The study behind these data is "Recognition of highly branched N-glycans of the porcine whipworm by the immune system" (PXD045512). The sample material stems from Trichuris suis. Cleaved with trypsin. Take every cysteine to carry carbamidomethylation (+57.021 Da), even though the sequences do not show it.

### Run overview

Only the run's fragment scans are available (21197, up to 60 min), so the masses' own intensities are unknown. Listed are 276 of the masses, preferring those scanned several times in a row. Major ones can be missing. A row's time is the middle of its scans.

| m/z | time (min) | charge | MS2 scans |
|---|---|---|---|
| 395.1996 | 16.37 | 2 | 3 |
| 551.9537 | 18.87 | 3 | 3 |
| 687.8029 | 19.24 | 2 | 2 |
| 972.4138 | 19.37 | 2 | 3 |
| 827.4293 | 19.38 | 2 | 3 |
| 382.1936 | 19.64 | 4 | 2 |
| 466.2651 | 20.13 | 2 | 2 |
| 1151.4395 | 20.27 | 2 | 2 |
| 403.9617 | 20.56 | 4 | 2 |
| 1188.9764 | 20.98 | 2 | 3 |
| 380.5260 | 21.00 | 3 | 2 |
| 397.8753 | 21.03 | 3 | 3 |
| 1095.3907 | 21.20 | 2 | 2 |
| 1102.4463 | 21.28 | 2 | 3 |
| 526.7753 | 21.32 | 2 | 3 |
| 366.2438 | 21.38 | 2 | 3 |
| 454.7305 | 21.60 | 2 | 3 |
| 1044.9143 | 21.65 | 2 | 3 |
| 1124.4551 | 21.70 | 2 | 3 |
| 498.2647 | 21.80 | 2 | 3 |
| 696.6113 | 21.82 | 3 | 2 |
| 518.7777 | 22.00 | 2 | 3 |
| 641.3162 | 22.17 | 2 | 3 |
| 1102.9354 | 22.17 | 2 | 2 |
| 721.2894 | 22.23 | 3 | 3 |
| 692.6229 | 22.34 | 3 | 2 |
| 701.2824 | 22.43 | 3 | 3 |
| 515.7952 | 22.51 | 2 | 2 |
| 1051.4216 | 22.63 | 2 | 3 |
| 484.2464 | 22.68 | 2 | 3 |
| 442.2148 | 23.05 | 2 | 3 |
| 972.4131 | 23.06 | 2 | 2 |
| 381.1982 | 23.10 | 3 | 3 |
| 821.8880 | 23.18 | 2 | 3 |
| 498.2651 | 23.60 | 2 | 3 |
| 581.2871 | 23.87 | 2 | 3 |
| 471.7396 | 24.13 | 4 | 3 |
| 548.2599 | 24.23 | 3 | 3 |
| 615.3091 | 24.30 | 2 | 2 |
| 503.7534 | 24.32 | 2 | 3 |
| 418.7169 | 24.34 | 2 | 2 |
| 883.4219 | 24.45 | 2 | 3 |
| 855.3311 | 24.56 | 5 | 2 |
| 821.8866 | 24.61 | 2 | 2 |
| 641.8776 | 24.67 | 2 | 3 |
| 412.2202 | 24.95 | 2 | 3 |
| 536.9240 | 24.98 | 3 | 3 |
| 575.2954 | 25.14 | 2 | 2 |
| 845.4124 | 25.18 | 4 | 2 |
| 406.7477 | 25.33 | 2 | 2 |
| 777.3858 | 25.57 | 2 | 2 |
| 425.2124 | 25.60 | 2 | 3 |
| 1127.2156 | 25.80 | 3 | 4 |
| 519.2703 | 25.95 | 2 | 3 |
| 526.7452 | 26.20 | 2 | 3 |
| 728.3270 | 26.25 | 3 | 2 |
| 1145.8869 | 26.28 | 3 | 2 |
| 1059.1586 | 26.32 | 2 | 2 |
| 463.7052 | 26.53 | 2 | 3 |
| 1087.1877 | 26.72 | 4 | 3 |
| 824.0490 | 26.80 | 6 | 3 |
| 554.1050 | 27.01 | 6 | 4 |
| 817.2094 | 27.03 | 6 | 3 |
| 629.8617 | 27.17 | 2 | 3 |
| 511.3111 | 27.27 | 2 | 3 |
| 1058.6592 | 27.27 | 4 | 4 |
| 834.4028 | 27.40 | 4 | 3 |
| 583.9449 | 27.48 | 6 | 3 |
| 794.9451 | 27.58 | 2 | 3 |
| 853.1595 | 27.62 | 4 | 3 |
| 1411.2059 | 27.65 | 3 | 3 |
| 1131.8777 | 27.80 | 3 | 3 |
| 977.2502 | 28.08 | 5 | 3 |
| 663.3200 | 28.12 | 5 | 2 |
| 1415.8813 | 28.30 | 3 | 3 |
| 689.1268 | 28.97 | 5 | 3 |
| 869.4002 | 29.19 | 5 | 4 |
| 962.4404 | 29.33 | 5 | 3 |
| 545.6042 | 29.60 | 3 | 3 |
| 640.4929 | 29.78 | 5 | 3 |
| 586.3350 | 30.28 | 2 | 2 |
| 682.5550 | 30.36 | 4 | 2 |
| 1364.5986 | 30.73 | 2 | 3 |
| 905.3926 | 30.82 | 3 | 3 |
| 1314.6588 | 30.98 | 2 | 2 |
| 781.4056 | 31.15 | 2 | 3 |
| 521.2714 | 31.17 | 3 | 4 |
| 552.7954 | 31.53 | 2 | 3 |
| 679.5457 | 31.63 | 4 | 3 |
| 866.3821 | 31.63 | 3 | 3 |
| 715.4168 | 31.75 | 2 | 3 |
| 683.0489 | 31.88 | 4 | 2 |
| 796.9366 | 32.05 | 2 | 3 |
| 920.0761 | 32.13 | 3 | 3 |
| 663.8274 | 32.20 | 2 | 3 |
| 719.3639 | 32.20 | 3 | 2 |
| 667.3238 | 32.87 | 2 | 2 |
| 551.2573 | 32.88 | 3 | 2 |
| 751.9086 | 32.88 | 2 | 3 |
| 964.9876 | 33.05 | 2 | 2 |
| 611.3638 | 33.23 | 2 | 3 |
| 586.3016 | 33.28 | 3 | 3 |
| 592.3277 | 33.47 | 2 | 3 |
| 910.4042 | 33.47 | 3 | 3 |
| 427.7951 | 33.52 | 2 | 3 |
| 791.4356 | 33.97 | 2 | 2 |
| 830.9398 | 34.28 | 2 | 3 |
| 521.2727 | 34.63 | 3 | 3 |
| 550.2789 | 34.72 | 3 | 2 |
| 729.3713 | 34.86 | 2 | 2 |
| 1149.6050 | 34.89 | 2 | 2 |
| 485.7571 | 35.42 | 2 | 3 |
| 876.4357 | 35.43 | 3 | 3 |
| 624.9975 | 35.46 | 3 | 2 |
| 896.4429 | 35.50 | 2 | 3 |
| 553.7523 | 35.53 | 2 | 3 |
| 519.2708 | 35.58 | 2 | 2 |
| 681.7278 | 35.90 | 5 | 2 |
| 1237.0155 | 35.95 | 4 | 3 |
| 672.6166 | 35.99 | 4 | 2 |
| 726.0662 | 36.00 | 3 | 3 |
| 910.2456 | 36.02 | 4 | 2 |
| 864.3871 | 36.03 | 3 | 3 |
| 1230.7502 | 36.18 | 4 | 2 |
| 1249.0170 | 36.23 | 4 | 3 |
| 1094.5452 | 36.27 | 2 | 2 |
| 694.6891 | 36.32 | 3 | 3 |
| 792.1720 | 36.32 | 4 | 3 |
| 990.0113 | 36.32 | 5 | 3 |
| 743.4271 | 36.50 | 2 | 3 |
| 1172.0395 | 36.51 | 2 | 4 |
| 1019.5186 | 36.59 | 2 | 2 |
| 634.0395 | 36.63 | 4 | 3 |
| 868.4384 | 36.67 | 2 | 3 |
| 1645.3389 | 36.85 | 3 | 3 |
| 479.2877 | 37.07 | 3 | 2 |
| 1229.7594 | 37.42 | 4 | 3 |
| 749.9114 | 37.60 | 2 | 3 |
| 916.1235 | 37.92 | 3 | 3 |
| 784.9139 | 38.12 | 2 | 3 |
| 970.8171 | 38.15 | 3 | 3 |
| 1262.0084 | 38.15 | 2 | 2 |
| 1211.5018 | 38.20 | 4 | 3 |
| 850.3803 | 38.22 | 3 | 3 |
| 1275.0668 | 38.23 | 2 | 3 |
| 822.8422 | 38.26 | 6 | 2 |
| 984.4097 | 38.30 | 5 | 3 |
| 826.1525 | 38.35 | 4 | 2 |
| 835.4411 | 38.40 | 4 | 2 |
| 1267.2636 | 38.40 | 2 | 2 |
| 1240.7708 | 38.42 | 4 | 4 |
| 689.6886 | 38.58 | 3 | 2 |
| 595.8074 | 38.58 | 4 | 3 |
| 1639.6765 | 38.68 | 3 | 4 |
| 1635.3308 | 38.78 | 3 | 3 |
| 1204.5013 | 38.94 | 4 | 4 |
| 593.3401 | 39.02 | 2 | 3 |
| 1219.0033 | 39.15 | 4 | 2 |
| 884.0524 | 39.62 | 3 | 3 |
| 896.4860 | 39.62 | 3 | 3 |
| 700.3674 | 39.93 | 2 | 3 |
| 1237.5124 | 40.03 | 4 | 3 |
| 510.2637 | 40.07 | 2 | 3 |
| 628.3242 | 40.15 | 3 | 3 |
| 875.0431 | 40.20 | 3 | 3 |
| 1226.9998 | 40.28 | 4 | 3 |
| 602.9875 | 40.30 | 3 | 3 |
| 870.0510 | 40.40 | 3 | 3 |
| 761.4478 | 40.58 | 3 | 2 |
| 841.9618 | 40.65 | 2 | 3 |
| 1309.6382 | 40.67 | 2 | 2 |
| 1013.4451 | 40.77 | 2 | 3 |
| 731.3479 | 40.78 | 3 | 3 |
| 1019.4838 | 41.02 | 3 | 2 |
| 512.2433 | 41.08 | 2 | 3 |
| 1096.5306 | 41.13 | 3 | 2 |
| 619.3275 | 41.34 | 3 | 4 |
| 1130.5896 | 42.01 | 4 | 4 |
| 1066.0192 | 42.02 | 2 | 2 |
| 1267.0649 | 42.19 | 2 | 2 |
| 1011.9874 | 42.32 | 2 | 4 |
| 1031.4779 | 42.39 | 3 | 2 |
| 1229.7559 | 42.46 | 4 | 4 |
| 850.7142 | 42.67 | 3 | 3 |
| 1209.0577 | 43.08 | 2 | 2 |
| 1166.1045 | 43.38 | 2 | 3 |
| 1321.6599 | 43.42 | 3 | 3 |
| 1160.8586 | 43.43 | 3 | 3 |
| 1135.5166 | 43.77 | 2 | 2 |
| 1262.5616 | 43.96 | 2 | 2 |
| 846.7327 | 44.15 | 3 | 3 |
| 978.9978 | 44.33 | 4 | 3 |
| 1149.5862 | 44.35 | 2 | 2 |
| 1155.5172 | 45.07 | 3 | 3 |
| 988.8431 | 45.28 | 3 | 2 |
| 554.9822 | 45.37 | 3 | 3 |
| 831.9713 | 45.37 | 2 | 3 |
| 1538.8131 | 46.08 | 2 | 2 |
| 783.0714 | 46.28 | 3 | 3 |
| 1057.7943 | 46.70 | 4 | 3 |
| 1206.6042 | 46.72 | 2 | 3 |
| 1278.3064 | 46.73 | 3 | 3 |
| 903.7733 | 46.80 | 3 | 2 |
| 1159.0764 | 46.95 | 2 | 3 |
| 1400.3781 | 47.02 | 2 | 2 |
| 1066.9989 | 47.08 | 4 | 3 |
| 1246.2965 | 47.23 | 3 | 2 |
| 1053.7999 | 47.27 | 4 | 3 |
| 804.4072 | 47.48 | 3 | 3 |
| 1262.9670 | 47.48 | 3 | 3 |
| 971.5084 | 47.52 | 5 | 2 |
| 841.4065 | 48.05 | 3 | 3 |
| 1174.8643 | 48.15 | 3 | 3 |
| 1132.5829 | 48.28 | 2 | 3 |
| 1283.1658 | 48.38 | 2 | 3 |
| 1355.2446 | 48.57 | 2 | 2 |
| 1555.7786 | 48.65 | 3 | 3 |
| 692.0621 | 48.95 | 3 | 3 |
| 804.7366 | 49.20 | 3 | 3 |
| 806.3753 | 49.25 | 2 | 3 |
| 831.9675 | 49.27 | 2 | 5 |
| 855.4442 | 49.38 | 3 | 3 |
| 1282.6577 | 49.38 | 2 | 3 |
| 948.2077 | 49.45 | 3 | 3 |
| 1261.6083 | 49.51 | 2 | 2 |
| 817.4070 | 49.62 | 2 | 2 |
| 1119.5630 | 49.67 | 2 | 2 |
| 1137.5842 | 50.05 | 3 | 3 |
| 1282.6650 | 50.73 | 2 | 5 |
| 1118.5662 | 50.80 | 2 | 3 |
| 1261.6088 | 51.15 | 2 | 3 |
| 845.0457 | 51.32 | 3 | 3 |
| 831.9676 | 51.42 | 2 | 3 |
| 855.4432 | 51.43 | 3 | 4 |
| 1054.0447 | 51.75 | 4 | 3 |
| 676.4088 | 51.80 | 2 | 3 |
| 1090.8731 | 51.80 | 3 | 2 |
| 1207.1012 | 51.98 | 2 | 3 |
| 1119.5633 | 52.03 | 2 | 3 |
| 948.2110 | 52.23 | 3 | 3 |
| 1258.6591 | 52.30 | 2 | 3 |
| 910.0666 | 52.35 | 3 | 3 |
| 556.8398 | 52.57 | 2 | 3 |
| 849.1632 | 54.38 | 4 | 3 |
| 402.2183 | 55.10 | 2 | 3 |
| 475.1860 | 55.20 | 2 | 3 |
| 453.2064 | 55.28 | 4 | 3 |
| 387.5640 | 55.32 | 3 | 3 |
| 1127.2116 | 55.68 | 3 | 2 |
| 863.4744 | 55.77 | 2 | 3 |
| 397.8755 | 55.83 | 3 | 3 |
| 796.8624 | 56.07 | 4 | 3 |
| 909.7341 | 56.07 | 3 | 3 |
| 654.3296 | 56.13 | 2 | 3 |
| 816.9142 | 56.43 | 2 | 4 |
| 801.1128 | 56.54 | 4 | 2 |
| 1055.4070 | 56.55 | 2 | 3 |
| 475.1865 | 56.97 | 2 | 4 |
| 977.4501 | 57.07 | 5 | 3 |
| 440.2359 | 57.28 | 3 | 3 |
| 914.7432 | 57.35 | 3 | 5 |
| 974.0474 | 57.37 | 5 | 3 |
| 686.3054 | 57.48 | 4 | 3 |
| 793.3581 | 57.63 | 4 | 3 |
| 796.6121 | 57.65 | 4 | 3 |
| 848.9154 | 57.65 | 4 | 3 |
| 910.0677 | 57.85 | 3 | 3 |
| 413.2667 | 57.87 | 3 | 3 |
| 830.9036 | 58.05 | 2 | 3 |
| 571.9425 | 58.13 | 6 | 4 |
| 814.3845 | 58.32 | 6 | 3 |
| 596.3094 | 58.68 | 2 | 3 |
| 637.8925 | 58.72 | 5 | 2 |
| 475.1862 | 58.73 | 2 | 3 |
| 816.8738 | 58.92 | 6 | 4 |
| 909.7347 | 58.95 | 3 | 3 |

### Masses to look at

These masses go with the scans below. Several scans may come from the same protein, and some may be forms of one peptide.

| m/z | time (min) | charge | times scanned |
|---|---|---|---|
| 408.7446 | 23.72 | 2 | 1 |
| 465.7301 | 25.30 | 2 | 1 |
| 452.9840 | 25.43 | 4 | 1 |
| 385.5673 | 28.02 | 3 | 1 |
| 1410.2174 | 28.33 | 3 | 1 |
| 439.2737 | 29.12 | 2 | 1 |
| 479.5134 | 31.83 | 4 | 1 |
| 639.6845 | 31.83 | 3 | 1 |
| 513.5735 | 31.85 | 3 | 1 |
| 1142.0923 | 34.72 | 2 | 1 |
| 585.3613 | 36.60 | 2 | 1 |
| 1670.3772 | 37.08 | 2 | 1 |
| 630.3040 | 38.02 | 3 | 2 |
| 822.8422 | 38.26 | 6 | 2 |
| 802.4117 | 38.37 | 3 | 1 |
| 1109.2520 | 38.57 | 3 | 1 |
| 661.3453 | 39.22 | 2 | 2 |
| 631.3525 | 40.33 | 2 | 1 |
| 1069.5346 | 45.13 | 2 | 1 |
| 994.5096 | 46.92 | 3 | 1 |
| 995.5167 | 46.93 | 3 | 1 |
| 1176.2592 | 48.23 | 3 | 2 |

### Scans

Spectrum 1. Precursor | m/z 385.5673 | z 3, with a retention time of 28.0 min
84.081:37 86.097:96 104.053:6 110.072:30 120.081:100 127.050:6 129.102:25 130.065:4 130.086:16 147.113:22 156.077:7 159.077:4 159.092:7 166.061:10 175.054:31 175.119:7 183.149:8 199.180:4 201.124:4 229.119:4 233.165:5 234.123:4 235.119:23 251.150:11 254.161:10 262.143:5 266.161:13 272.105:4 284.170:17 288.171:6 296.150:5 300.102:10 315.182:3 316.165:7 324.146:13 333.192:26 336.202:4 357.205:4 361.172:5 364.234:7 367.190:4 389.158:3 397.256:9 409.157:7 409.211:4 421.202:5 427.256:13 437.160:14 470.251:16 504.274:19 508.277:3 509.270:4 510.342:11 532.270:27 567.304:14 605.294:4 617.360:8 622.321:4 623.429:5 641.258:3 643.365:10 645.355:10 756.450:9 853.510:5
Annotated peaks: 84.081: imm K-17; 86.097: imm L/I; 104.053: imm M; 110.072: imm H; 120.081: imm F; 129.102: y1-18; 130.086: y1-17; 147.113: y1; 251.150: int IH; 254.161: b2; 266.161: y2-18; 284.170: y2; 357.205: a3; 364.234: int LIH; 367.190: b3-18; 397.256: y3; 427.256: b7-18^2; 504.274: a4; 510.342: y4; 532.270: b4; 617.360: a5; 623.429: y5; 645.355: b5; 853.510: b7-18
Interpretation: RPMFLLIHK
Conf.: 99%

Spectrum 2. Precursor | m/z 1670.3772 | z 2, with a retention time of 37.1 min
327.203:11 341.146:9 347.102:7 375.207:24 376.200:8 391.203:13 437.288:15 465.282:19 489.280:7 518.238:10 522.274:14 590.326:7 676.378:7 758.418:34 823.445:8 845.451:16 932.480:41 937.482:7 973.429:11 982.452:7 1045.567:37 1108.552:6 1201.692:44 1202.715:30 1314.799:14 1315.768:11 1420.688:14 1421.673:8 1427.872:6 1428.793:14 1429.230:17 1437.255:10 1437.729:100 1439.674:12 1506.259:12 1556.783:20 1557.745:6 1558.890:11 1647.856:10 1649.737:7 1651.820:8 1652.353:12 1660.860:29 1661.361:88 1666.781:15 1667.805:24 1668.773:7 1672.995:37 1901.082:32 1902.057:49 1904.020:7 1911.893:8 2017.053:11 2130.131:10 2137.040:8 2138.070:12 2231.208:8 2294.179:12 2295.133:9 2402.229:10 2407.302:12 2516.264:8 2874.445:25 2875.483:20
Annotated peaks: 376.200: y3; 437.288: a4; 465.282: b4; 489.280: y4; 590.326: y5; 676.378: b6; 758.418: y7; 823.445: b7; 845.451: y8; 932.480: y9; 937.482: b8; 1045.567: y10; 1108.552: b10; 1420.688: b13-17; 1429.230: y26-18^2; 1437.729: b13; 1649.737: b15-17; 1661.361: precursor-18^2; 1666.781: b15; 2875.483: y26
Interpretation: IITHPNFNGNTLDNDIM(ox)LIK(me)LSSPATLNSR
Conf.: 35%

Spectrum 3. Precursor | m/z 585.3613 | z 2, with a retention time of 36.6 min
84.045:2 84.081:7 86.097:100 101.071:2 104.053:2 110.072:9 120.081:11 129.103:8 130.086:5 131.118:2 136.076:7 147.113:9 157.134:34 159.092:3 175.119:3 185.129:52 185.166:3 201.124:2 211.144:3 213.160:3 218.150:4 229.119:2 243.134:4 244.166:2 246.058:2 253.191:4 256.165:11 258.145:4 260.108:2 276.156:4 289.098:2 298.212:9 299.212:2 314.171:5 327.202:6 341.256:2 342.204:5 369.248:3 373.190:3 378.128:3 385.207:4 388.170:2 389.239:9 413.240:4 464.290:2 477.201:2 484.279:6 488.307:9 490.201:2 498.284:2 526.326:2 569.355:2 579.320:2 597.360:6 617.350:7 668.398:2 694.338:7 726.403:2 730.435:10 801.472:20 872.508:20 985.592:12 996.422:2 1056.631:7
Annotated peaks: 84.045: imm E-18; 84.081: imm K-17; 86.097: imm L/I; 129.103: y1-18; 130.086: y1-17; 147.113: y1; 157.134: a2; 185.129: b2; 185.166: int VL-28; 201.124: int EV-28; 213.160: int VL; 229.119: int EV; 243.134: int LE; 256.165: int ALA; 258.145: y2-18; 276.156: y2; 298.212: b3; 314.171: int ALE; 327.202: int ALAA; 341.256: a4; 342.204: int LEV; 369.248: b4; 385.207: int AALE; 389.239: y3; 413.240: int ALEV; 488.307: y4; 617.350: y5; 730.435: y6; 801.472: y7; 872.508: y8; 985.592: y9; 1056.631: y10
Interpretation: IALAALEVLEK
Conf.: 99%

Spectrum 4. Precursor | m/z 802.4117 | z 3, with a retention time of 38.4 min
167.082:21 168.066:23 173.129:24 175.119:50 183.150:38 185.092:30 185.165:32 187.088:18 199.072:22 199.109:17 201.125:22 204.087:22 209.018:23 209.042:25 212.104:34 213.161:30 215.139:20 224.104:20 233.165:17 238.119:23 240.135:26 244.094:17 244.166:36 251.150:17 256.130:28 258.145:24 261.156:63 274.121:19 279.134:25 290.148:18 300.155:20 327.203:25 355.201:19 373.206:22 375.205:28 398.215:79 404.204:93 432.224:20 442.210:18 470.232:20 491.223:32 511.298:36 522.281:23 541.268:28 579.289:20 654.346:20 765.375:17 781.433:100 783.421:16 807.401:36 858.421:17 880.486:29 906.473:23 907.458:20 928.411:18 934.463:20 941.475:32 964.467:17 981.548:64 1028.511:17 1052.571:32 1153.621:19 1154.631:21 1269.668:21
Annotated peaks: 187.088: b2-18; 238.119: int PSA-18; 240.135: int SAV-18; 256.130: int PSA; 258.145: int SAV; 261.156: y3; 300.155: int LAD; 327.203: int NVI; 373.206: int TATV; 398.215: y4; 442.210: b5-18; 511.298: y5; 541.268: b6-18; 781.433: y8; 858.421: b9; 880.486: y9; 981.548: y10; 1052.571: y11; 1153.621: y12; 1154.631: y12 M+1
Interpretation: FGPSAVLADFEDTATVGNVIHGGK via the M+3 peak
Conf.: 90%

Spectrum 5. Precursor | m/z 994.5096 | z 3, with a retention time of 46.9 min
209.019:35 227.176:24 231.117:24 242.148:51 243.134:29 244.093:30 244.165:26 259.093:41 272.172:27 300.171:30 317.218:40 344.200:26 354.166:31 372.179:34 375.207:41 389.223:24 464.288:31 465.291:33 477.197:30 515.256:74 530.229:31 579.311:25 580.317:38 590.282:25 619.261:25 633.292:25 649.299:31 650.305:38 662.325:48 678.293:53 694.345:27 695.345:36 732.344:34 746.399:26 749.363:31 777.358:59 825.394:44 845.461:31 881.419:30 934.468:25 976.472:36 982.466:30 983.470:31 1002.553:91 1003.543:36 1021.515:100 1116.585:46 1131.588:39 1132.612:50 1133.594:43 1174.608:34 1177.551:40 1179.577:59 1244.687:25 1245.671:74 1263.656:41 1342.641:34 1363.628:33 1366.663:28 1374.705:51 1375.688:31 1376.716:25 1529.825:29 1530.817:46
Annotated peaks: 242.148: b3; 389.223: b4; 1002.553: y9; 1116.585: y10; 1177.551: b11; 1245.671: y11-18; 1263.656: y11; 1363.628: b12; 1376.716: y12
Interpretation: GLAFIQDPDGYWIEIFNPESLNTITK
Conf.: 90%

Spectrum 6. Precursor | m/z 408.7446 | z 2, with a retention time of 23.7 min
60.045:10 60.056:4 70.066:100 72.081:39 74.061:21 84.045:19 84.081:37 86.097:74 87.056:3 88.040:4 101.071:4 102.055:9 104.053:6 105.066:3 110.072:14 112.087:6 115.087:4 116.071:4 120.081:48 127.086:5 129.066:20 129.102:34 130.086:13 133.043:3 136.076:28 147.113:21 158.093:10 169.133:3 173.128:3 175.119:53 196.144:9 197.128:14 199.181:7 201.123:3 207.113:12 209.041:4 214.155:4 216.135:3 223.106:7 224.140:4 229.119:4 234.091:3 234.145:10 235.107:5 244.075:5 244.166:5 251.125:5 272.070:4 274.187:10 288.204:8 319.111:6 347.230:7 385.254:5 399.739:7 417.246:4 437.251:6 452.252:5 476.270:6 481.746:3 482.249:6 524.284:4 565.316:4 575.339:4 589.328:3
Annotated peaks: 60.045: imm S; 72.081: imm V; 84.045: imm E-18; 84.081: imm K-17; 86.097: imm L/I; 101.071: a1; 102.055: imm E; 129.102: y1-18; 130.086: y1-17; 147.113: y1; 214.155: a2; 216.135: y2-18; 224.140: b2-18; 234.145: y2; 347.230: y3; 399.739: precursor-18^2; 452.252: b4-18; 476.270: y4; 575.339: y5
Interpretation: QIVELSK
Conf.: 90%

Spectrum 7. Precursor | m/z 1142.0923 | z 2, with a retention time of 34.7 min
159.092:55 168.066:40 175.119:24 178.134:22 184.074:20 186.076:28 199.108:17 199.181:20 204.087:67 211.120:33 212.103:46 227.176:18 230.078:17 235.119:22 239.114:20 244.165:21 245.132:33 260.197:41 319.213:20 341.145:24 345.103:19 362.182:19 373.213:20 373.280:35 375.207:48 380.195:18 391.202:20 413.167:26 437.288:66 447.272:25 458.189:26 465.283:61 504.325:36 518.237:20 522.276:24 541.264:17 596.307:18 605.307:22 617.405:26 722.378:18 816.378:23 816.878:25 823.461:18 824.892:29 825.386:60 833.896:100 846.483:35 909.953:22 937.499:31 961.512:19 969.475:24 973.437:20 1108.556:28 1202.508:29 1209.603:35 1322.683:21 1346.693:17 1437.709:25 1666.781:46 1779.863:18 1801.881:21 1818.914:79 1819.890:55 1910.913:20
Annotated peaks: 199.181: a2; 211.120: int TH-28; 212.103: int PN; 227.176: b2; 230.078: int DN; 235.119: int HP; 239.114: int TH; 245.132: int IM; 260.197: y2; 345.103: int DND; 373.280: y3; 437.288: a4; 447.272: b4-18; 458.189: int LDND; 465.283: b4; 504.325: y4; 596.307: b11-18^2; 605.307: b11^2; 617.405: y5; 823.461: b7; 824.892: b15-18^2; 825.386: b15-17^2; 833.896: b15^2; 846.483: y7; 909.953: y16^2; 937.499: b8; 961.512: y8; 969.475: y17-18^2; 1108.556: b10; 1209.603: b11; 1322.683: b12; 1346.693: y12; 1437.709: b13; 1666.781: b15; 1779.863: b16; 1801.881: y16-17; 1818.914: y16; 1910.913: b17
Interpretation: IITHPNFNGNTLDNDIMLIK
Conf.: 99%

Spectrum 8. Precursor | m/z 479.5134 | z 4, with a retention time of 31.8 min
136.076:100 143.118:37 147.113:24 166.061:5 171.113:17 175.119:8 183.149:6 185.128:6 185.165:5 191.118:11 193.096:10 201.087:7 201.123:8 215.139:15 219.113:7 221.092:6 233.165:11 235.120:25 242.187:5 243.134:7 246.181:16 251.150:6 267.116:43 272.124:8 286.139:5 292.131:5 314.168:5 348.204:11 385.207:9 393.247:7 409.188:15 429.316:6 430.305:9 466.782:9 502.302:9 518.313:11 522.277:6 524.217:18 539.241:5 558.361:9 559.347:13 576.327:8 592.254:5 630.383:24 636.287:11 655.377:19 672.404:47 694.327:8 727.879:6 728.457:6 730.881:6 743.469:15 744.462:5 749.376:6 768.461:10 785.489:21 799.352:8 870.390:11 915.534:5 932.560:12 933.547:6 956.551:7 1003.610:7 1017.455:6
Annotated peaks: 147.113: y1; 201.123: y2-17; 215.139: a2; 243.134: b2; 522.277: y10-18^2; 592.254: y6; 730.881: y14^2
Interpretation: LEIVGKDVLDKIDDGSAK
Conf.: 30%

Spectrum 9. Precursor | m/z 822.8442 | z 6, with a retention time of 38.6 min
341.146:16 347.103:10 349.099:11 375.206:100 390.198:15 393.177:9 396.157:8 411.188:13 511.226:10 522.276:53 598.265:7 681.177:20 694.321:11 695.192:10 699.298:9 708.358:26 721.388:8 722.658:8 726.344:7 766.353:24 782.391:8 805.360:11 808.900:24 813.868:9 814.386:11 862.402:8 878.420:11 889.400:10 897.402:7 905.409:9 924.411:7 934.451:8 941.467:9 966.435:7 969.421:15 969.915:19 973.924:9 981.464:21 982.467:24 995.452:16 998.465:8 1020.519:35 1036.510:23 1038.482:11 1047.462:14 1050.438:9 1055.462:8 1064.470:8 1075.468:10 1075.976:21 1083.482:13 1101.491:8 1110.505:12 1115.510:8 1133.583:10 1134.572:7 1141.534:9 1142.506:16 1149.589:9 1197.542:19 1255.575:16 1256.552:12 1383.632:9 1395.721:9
Annotated peaks: none
Interpretation: unassigned

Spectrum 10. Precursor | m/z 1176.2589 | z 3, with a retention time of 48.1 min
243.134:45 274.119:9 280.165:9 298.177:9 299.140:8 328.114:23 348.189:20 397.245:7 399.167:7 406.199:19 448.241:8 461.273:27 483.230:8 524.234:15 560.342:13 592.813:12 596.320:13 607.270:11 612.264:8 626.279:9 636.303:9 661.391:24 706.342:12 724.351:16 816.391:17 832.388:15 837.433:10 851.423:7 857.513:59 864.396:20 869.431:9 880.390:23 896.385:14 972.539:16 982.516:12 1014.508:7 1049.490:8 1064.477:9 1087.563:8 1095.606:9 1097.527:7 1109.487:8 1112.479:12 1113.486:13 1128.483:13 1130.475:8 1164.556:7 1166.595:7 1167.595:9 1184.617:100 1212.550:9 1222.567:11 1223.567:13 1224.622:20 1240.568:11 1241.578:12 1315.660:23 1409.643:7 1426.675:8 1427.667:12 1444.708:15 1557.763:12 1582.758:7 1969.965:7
Annotated peaks: none
Interpretation: unassigned

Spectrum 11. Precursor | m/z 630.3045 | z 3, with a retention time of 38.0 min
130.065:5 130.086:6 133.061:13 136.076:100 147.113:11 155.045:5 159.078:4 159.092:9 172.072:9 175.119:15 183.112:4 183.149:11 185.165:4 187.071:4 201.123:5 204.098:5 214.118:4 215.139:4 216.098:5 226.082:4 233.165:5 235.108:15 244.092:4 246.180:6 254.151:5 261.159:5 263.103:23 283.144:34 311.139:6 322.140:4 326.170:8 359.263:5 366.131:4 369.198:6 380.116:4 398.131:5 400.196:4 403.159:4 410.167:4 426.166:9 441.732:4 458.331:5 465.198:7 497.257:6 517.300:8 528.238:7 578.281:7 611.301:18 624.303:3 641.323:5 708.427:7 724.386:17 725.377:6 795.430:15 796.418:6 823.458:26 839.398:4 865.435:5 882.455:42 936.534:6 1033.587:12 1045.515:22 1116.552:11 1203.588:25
Annotated peaks: 136.076: imm Y; 159.078: int SA; 175.119: y1; 183.112: int LS-18; 201.123: int LS; 233.165: int FL-28; 235.108: int AY; 261.159: int FL; 263.103: int FD; 283.144: a2; 311.139: b2; 322.140: int SAY; 369.198: y3; 426.166: b3; 441.732: y8^2; 497.257: y4; 611.301: y5; 624.303: precursor-18^3; 724.386: y6; 795.430: y7; 865.435: y8-17; 882.455: y8; 1045.515: y9; 1116.552: y10; 1203.588: y11
Interpretation: YFDFLSAYSALNQGHR
Conf.: 99%

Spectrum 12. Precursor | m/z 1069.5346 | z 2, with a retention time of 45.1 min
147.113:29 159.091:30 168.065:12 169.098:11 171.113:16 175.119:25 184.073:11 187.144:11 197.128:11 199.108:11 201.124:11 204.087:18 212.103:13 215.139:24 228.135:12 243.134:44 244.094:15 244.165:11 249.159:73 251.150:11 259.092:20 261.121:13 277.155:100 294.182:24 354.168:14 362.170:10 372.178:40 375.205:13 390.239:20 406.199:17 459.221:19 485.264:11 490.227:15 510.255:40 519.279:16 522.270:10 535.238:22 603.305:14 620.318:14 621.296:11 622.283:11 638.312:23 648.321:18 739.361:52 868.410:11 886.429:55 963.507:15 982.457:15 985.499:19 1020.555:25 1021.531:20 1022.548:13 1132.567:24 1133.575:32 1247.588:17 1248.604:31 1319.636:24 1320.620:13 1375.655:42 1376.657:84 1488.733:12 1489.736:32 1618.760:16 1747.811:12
Annotated peaks: none
Interpretation: not identified

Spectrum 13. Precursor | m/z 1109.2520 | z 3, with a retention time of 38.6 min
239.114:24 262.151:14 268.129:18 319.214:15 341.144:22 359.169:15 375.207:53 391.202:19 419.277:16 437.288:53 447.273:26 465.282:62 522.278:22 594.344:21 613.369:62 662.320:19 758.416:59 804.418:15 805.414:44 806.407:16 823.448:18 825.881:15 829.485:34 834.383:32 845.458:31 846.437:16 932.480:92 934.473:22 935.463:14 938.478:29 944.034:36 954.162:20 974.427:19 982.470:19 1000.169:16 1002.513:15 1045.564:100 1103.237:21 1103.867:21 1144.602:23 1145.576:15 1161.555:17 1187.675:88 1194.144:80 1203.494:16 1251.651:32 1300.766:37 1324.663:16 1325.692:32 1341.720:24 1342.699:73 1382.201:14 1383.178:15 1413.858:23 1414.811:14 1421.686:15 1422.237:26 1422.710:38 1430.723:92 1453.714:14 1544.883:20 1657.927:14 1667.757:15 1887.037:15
Annotated peaks: 262.151: y2; 359.169: y3-17; 437.288: a4; 447.273: b4-18; 465.282: b4; 758.416: y7; 823.448: b7; 932.480: y9; 1000.169: y27^3; 1045.564: y10; 1103.237: precursor-18^3; 1324.663: b24-17^2; 1325.692: y24^2; 1422.710: y26-17^2
Interpretation: IITHPNFNGNTLDNDIM(ox)LIKLSSPATLNSR
Conf.: 90%

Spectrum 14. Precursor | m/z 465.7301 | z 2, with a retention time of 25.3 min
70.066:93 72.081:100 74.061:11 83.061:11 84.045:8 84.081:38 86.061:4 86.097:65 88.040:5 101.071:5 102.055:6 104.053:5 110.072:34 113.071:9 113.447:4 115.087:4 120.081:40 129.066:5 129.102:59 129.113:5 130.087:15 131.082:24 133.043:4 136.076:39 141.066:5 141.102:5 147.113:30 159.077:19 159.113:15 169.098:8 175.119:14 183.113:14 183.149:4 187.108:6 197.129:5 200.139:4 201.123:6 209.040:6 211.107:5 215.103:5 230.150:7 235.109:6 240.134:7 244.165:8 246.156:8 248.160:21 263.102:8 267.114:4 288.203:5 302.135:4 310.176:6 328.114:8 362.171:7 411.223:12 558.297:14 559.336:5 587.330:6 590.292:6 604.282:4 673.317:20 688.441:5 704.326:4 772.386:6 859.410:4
Annotated peaks: 72.081: imm V; 74.061: imm T; 84.081: imm K-17; 88.040: imm D; 120.081: imm F; 129.102: y1-18; 130.087: y1-17; 131.082: a2; 136.076: imm Y; 141.066: b2-18; 147.113: y1; 159.077: b2; 230.150: a3; 240.134: b3-18; 248.160: y2; 302.135: int SVD; 362.171: int VDF; 411.223: y3; 558.297: y4; 673.317: y5; 772.386: y6; 859.410: y7
Interpretation: ASVDFYTK
Conf.: 99%

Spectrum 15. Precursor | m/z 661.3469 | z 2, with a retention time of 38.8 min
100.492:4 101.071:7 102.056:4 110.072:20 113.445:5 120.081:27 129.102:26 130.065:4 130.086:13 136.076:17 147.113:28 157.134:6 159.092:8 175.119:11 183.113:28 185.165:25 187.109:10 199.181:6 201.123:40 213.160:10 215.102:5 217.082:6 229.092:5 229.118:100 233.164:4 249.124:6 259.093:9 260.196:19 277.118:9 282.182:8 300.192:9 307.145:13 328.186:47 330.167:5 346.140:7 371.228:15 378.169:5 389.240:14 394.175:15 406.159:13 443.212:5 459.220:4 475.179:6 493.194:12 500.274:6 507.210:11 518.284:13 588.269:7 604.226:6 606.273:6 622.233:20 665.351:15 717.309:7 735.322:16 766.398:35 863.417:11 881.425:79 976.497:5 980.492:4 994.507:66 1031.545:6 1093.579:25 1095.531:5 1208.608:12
Annotated peaks: 102.056: imm E; 120.081: imm F; 129.102: y1-18; 130.086: y1-17; 147.113: y1; 185.165: int VL-28; 187.109: int DV-28; 201.123: a2; 213.160: int VL; 215.102: int DV; 217.082: int DT; 229.118: b2; 249.124: int TF; 259.093: int EE; 260.196: y2; 277.118: int FE; 300.192: a3; 328.186: b3; 330.167: int LDT; 371.228: y3-18; 378.169: int TFE; 389.240: y3; 406.159: int FEE; 443.212: int DVLD; 493.194: int DTFE; 500.274: y4-18; 507.210: int TFEE; 518.284: y4; 665.351: y5; 766.398: y6; 863.417: y7-18; 881.425: y7; 976.497: y8-18; 994.507: y8; 1093.579: y9; 1208.608: y10
Interpretation: LDVLDTFEEIK
Conf.: 99%

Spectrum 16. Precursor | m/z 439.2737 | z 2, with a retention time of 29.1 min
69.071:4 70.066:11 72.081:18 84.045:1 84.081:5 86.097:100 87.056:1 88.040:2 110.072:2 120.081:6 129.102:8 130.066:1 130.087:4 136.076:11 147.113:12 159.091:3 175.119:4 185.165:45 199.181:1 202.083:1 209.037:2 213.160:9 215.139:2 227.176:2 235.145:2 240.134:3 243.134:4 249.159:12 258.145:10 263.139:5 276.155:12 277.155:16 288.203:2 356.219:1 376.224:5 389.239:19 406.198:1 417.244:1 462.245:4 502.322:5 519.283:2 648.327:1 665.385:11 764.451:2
Annotated peaks: 72.081: imm V; 84.045: imm E-18; 84.081: imm K-17; 86.097: imm L/I; 129.102: y1-18; 130.087: y1-17; 136.076: imm Y; 147.113: y1; 185.165: a2; 199.181: int IL-28; 213.160: b2; 215.139: int LE-28; 227.176: int IL; 235.145: int VY-28; 243.134: int LE; 249.159: int YI-28; 258.145: y2-18; 263.139: int VY; 276.155: y2; 277.155: int YI; 356.219: int ILE; 376.224: b3; 389.239: y3; 502.322: y4; 519.283: int YILE; 665.385: y5; 764.451: y6
Interpretation: IVYILEK
Conf.: 50%
Close rivals: LVYLIEK 50%

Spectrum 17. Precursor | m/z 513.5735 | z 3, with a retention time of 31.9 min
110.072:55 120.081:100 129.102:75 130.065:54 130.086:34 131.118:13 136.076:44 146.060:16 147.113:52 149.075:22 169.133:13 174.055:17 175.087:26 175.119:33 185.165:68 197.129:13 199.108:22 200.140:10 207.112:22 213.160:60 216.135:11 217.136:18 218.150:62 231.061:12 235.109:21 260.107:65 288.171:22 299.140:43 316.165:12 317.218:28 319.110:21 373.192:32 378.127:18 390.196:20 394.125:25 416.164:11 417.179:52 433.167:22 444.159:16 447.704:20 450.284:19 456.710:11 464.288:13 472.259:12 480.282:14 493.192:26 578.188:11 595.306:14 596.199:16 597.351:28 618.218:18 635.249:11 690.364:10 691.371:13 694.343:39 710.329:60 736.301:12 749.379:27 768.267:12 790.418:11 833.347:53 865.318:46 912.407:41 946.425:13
Annotated peaks: none
Interpretation: no peptide assigned

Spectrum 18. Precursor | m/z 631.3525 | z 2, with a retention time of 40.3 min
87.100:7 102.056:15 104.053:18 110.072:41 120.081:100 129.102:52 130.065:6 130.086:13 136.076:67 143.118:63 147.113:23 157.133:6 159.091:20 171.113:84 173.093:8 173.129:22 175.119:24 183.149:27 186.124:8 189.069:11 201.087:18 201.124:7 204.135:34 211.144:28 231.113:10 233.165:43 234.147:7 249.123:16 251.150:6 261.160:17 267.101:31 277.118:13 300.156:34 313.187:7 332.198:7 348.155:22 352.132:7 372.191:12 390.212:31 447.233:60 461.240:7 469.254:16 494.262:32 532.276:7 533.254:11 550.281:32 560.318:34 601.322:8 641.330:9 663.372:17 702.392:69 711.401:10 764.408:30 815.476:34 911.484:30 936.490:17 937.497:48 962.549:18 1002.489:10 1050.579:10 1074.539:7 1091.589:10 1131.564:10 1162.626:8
Annotated peaks: 102.056: imm E; 120.081: imm F; 129.102: y1-18; 130.086: y1-17; 143.118: a2; 147.113: y1; 159.091: imm W; 171.113: b2; 173.093: int AE-28; 186.124: y2-18; 201.087: int AE; 204.135: y2; 233.165: int FL-28; 249.123: int EF-28; 261.160: int FL; 277.118: int EF; 300.156: b3; 313.187: int AALG; 332.198: int FLA; 348.155: int AEF; 390.212: y3; 447.233: y4; 461.240: int AEFL; 962.549: y9; 1091.589: y10; 1162.626: y11
Interpretation: VAEFLAALGWGK
Conf.: 99%

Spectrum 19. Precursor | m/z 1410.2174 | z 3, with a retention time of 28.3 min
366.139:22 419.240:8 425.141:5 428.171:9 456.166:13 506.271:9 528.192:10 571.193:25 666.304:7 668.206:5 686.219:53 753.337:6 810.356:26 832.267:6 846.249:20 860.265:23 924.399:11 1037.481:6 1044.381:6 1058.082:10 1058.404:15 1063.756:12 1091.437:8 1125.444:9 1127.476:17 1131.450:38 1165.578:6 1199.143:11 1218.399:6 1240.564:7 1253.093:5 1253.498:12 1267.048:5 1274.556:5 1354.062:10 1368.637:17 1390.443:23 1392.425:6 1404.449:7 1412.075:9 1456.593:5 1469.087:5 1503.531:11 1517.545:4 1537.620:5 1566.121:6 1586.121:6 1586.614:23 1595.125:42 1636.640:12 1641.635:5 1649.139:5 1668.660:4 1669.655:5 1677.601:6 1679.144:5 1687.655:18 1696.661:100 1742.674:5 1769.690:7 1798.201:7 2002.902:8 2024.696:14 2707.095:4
Annotated peaks: none
Interpretation: none found

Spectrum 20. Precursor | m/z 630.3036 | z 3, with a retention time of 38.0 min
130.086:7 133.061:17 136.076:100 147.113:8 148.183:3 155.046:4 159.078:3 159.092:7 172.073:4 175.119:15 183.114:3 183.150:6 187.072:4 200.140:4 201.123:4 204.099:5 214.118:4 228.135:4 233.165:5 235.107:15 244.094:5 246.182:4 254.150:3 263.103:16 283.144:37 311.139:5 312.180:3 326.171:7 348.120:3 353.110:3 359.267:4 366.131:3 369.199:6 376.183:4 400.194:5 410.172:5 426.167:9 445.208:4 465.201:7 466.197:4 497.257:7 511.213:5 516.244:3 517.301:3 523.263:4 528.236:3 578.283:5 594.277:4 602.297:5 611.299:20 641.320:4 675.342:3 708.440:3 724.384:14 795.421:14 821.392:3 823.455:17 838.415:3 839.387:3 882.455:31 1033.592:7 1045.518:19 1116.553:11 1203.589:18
The same precursor as scan 11 and at about the same time. Recurring here: scan 11's y4, y5, y6, y7, y8, y9, y10 and y11.
Annotated peaks: 136.076: imm Y; 159.078: int SA; 175.119: y1; 183.114: int LS-18; 200.140: int LN-28; 201.123: int LS; 228.135: int LN; 235.107: int AY; 263.103: int FD; 283.144: a2; 311.139: b2; 312.180: y2; 369.199: y3; 410.172: int FDF; 426.167: b3; 497.257: y4; 523.263: y9^2; 594.277: y5-17; 602.297: y11^2; 611.299: y5; 724.384: y6; 795.421: y7; 882.455: y8; 1045.518: y9; 1116.553: y10; 1203.589: y11
Interpretation: YFDFLSAYSALNQGHR
Conf.: 99%

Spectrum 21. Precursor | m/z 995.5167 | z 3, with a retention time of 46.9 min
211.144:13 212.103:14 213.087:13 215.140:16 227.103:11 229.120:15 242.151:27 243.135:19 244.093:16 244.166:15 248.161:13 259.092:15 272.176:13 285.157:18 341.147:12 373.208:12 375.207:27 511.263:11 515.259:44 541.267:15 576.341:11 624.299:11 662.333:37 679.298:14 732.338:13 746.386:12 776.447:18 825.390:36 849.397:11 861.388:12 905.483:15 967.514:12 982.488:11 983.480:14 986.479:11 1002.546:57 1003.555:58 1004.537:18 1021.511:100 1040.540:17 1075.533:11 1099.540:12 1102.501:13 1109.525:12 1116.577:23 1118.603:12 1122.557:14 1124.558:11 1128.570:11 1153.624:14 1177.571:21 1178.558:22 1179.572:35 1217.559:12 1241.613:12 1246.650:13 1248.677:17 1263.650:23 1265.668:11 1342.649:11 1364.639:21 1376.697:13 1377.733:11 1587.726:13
Annotated peaks: 242.151: b3; 248.161: y2; 576.341: y5; 776.447: y7; 905.483: y8; 1002.546: y9; 1003.555: y9 M+1; 1116.577: y10; 1177.571: b11; 1246.650: y11-17; 1263.650: y11; 1587.726: b14-18
Interpretation: GLAFIQDPDGYWIEIFNPESLNTITK via the M+3 peak
Conf.: 90%

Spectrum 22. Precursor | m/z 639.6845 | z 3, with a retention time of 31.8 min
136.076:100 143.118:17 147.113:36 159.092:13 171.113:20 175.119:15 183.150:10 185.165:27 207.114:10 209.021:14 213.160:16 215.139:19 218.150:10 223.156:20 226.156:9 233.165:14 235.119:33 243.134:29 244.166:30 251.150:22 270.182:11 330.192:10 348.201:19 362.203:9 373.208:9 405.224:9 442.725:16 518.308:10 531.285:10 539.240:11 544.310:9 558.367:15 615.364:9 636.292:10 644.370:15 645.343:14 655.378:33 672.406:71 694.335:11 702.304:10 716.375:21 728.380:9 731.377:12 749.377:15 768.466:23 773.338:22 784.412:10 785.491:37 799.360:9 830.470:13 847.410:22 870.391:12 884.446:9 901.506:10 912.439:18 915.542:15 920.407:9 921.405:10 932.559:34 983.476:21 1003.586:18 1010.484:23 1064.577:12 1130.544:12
Annotated peaks: 147.113: y1; 215.139: a2; 218.150: y2; 243.134: b2; 362.203: y4; 531.285: y10^2
Interpretation: LEIVGKDVLDKIDDGSAK via the M+2 peak
Conf.: 45%

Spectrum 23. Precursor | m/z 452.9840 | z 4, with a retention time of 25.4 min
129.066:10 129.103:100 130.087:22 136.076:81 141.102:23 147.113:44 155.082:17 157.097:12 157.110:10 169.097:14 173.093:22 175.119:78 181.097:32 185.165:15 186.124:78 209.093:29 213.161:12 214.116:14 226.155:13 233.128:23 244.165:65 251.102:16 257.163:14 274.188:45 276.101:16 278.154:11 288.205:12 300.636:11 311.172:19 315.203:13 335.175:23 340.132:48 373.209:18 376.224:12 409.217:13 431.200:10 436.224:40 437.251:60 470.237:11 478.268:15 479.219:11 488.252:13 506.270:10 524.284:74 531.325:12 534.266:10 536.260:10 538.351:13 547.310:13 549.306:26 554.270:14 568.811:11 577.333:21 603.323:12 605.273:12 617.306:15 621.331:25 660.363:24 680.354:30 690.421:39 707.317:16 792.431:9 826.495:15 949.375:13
Annotated peaks: none
Interpretation: none found

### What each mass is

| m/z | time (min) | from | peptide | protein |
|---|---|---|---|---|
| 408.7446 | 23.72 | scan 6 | QIVELSK | Thioredoxin domain-containing protein (A0A085MV65) |
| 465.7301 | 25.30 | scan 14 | ASVDFYTK | Lactoylglutathione lyase (A0A085N7N5) |
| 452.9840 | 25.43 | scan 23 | unlabelled | - |
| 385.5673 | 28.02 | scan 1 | RPMFLLIHK | Thioredoxin domain-containing protein (A0A085MV65) |
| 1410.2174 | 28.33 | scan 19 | unlabelled | - |
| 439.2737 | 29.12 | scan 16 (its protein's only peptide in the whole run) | IVYILEK (I or L uncertain) | EGF-like domain-containing protein (A0A085MF93) (rests on one peptide) |
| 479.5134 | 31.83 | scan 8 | LEIVGKDVLDKIDDGSAK (only a guess) | Thioredoxin domain-containing protein (A0A085MV65), if the peptide is right |
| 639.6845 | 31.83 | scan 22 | LEIVGKDVLDKIDDGSAK via the M+2 peak (only a guess) | Thioredoxin domain-containing protein (A0A085MV65), if the peptide is right |
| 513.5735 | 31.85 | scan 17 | unlabelled | - |
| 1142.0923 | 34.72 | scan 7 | IITHPNFNGNTLDNDIMLIK | Trypsin (P00761) of Sus scrofa, a contaminant |
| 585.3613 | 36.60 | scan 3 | IALAALEVLEK | Ornithine aminotransferase (A0A085NPD8) |
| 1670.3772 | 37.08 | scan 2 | IITHPNFNGNTLDNDIM(ox)LIK(me)LSSPATLNSR (only a guess) | Trypsin (P00761) of Sus scrofa, a contaminant, if the peptide is right |
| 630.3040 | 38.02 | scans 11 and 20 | YFDFLSAYSALNQGHR | Ornithine aminotransferase (A0A085NPD8) |
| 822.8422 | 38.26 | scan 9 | unlabelled | - |
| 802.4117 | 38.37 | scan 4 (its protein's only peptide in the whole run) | FGPSAVLADFEDTATVGNVIHGGK via the M+3 peak | EGF-like domain-containing protein (A0A085MF93) (rests on one peptide) |
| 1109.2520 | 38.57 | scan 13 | IITHPNFNGNTLDNDIM(ox)LIKLSSPATLNSR | Trypsin (P00761) of Sus scrofa, a contaminant |
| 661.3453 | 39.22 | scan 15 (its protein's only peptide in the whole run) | LDVLDTFEEIK | Adenylosuccinate synthetase (A0A085LUY9) (rests on one peptide) |
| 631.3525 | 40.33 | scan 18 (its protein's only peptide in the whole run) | VAEFLAALGWGK | EGF-like domain-containing protein (A0A085N833) (rests on one peptide) |
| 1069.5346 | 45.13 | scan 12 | unlabelled | - |
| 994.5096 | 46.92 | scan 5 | GLAFIQDPDGYWIEIFNPESLNTITK | Lactoylglutathione lyase (A0A085N7N5) |
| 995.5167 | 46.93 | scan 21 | GLAFIQDPDGYWIEIFNPESLNTITK via the M+3 peak | Lactoylglutathione lyase (A0A085N7N5) |
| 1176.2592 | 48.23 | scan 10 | unlabelled | - |

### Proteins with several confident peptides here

- Scans 1 and 6: 2 peptides of Thioredoxin domain-containing protein (M514_10740, A0A085MV65). These scans cover residues 64-72 and 90-96 of its 194 residues. Scans 8 and 22 may belong here too.
- Scans 3, 11 and 20: 2 peptides of Ornithine aminotransferase (M513_03584, A0A085NPD8). These scans cover residues 62-77 and 317-327 of its 423 residues.
- Scans 4 and 16: 2 peptides of EGF-like domain-containing protein (M513_03328, A0A085MF93). These scans cover residues 70-100 of its 289 residues.
- Scans 5, 14 and 21: 2 peptides of Lactoylglutathione lyase (M513_01464, A0A085N7N5). These scans cover residues 31-38 and 147-172 of its 177 residues.
- Scans 7 and 13: 2 peptides of Trypsin (P00761, Sus scrofa), a common contaminant. These scans cover residues 78-107 of its 231 residues. Scan 2 may belong here too.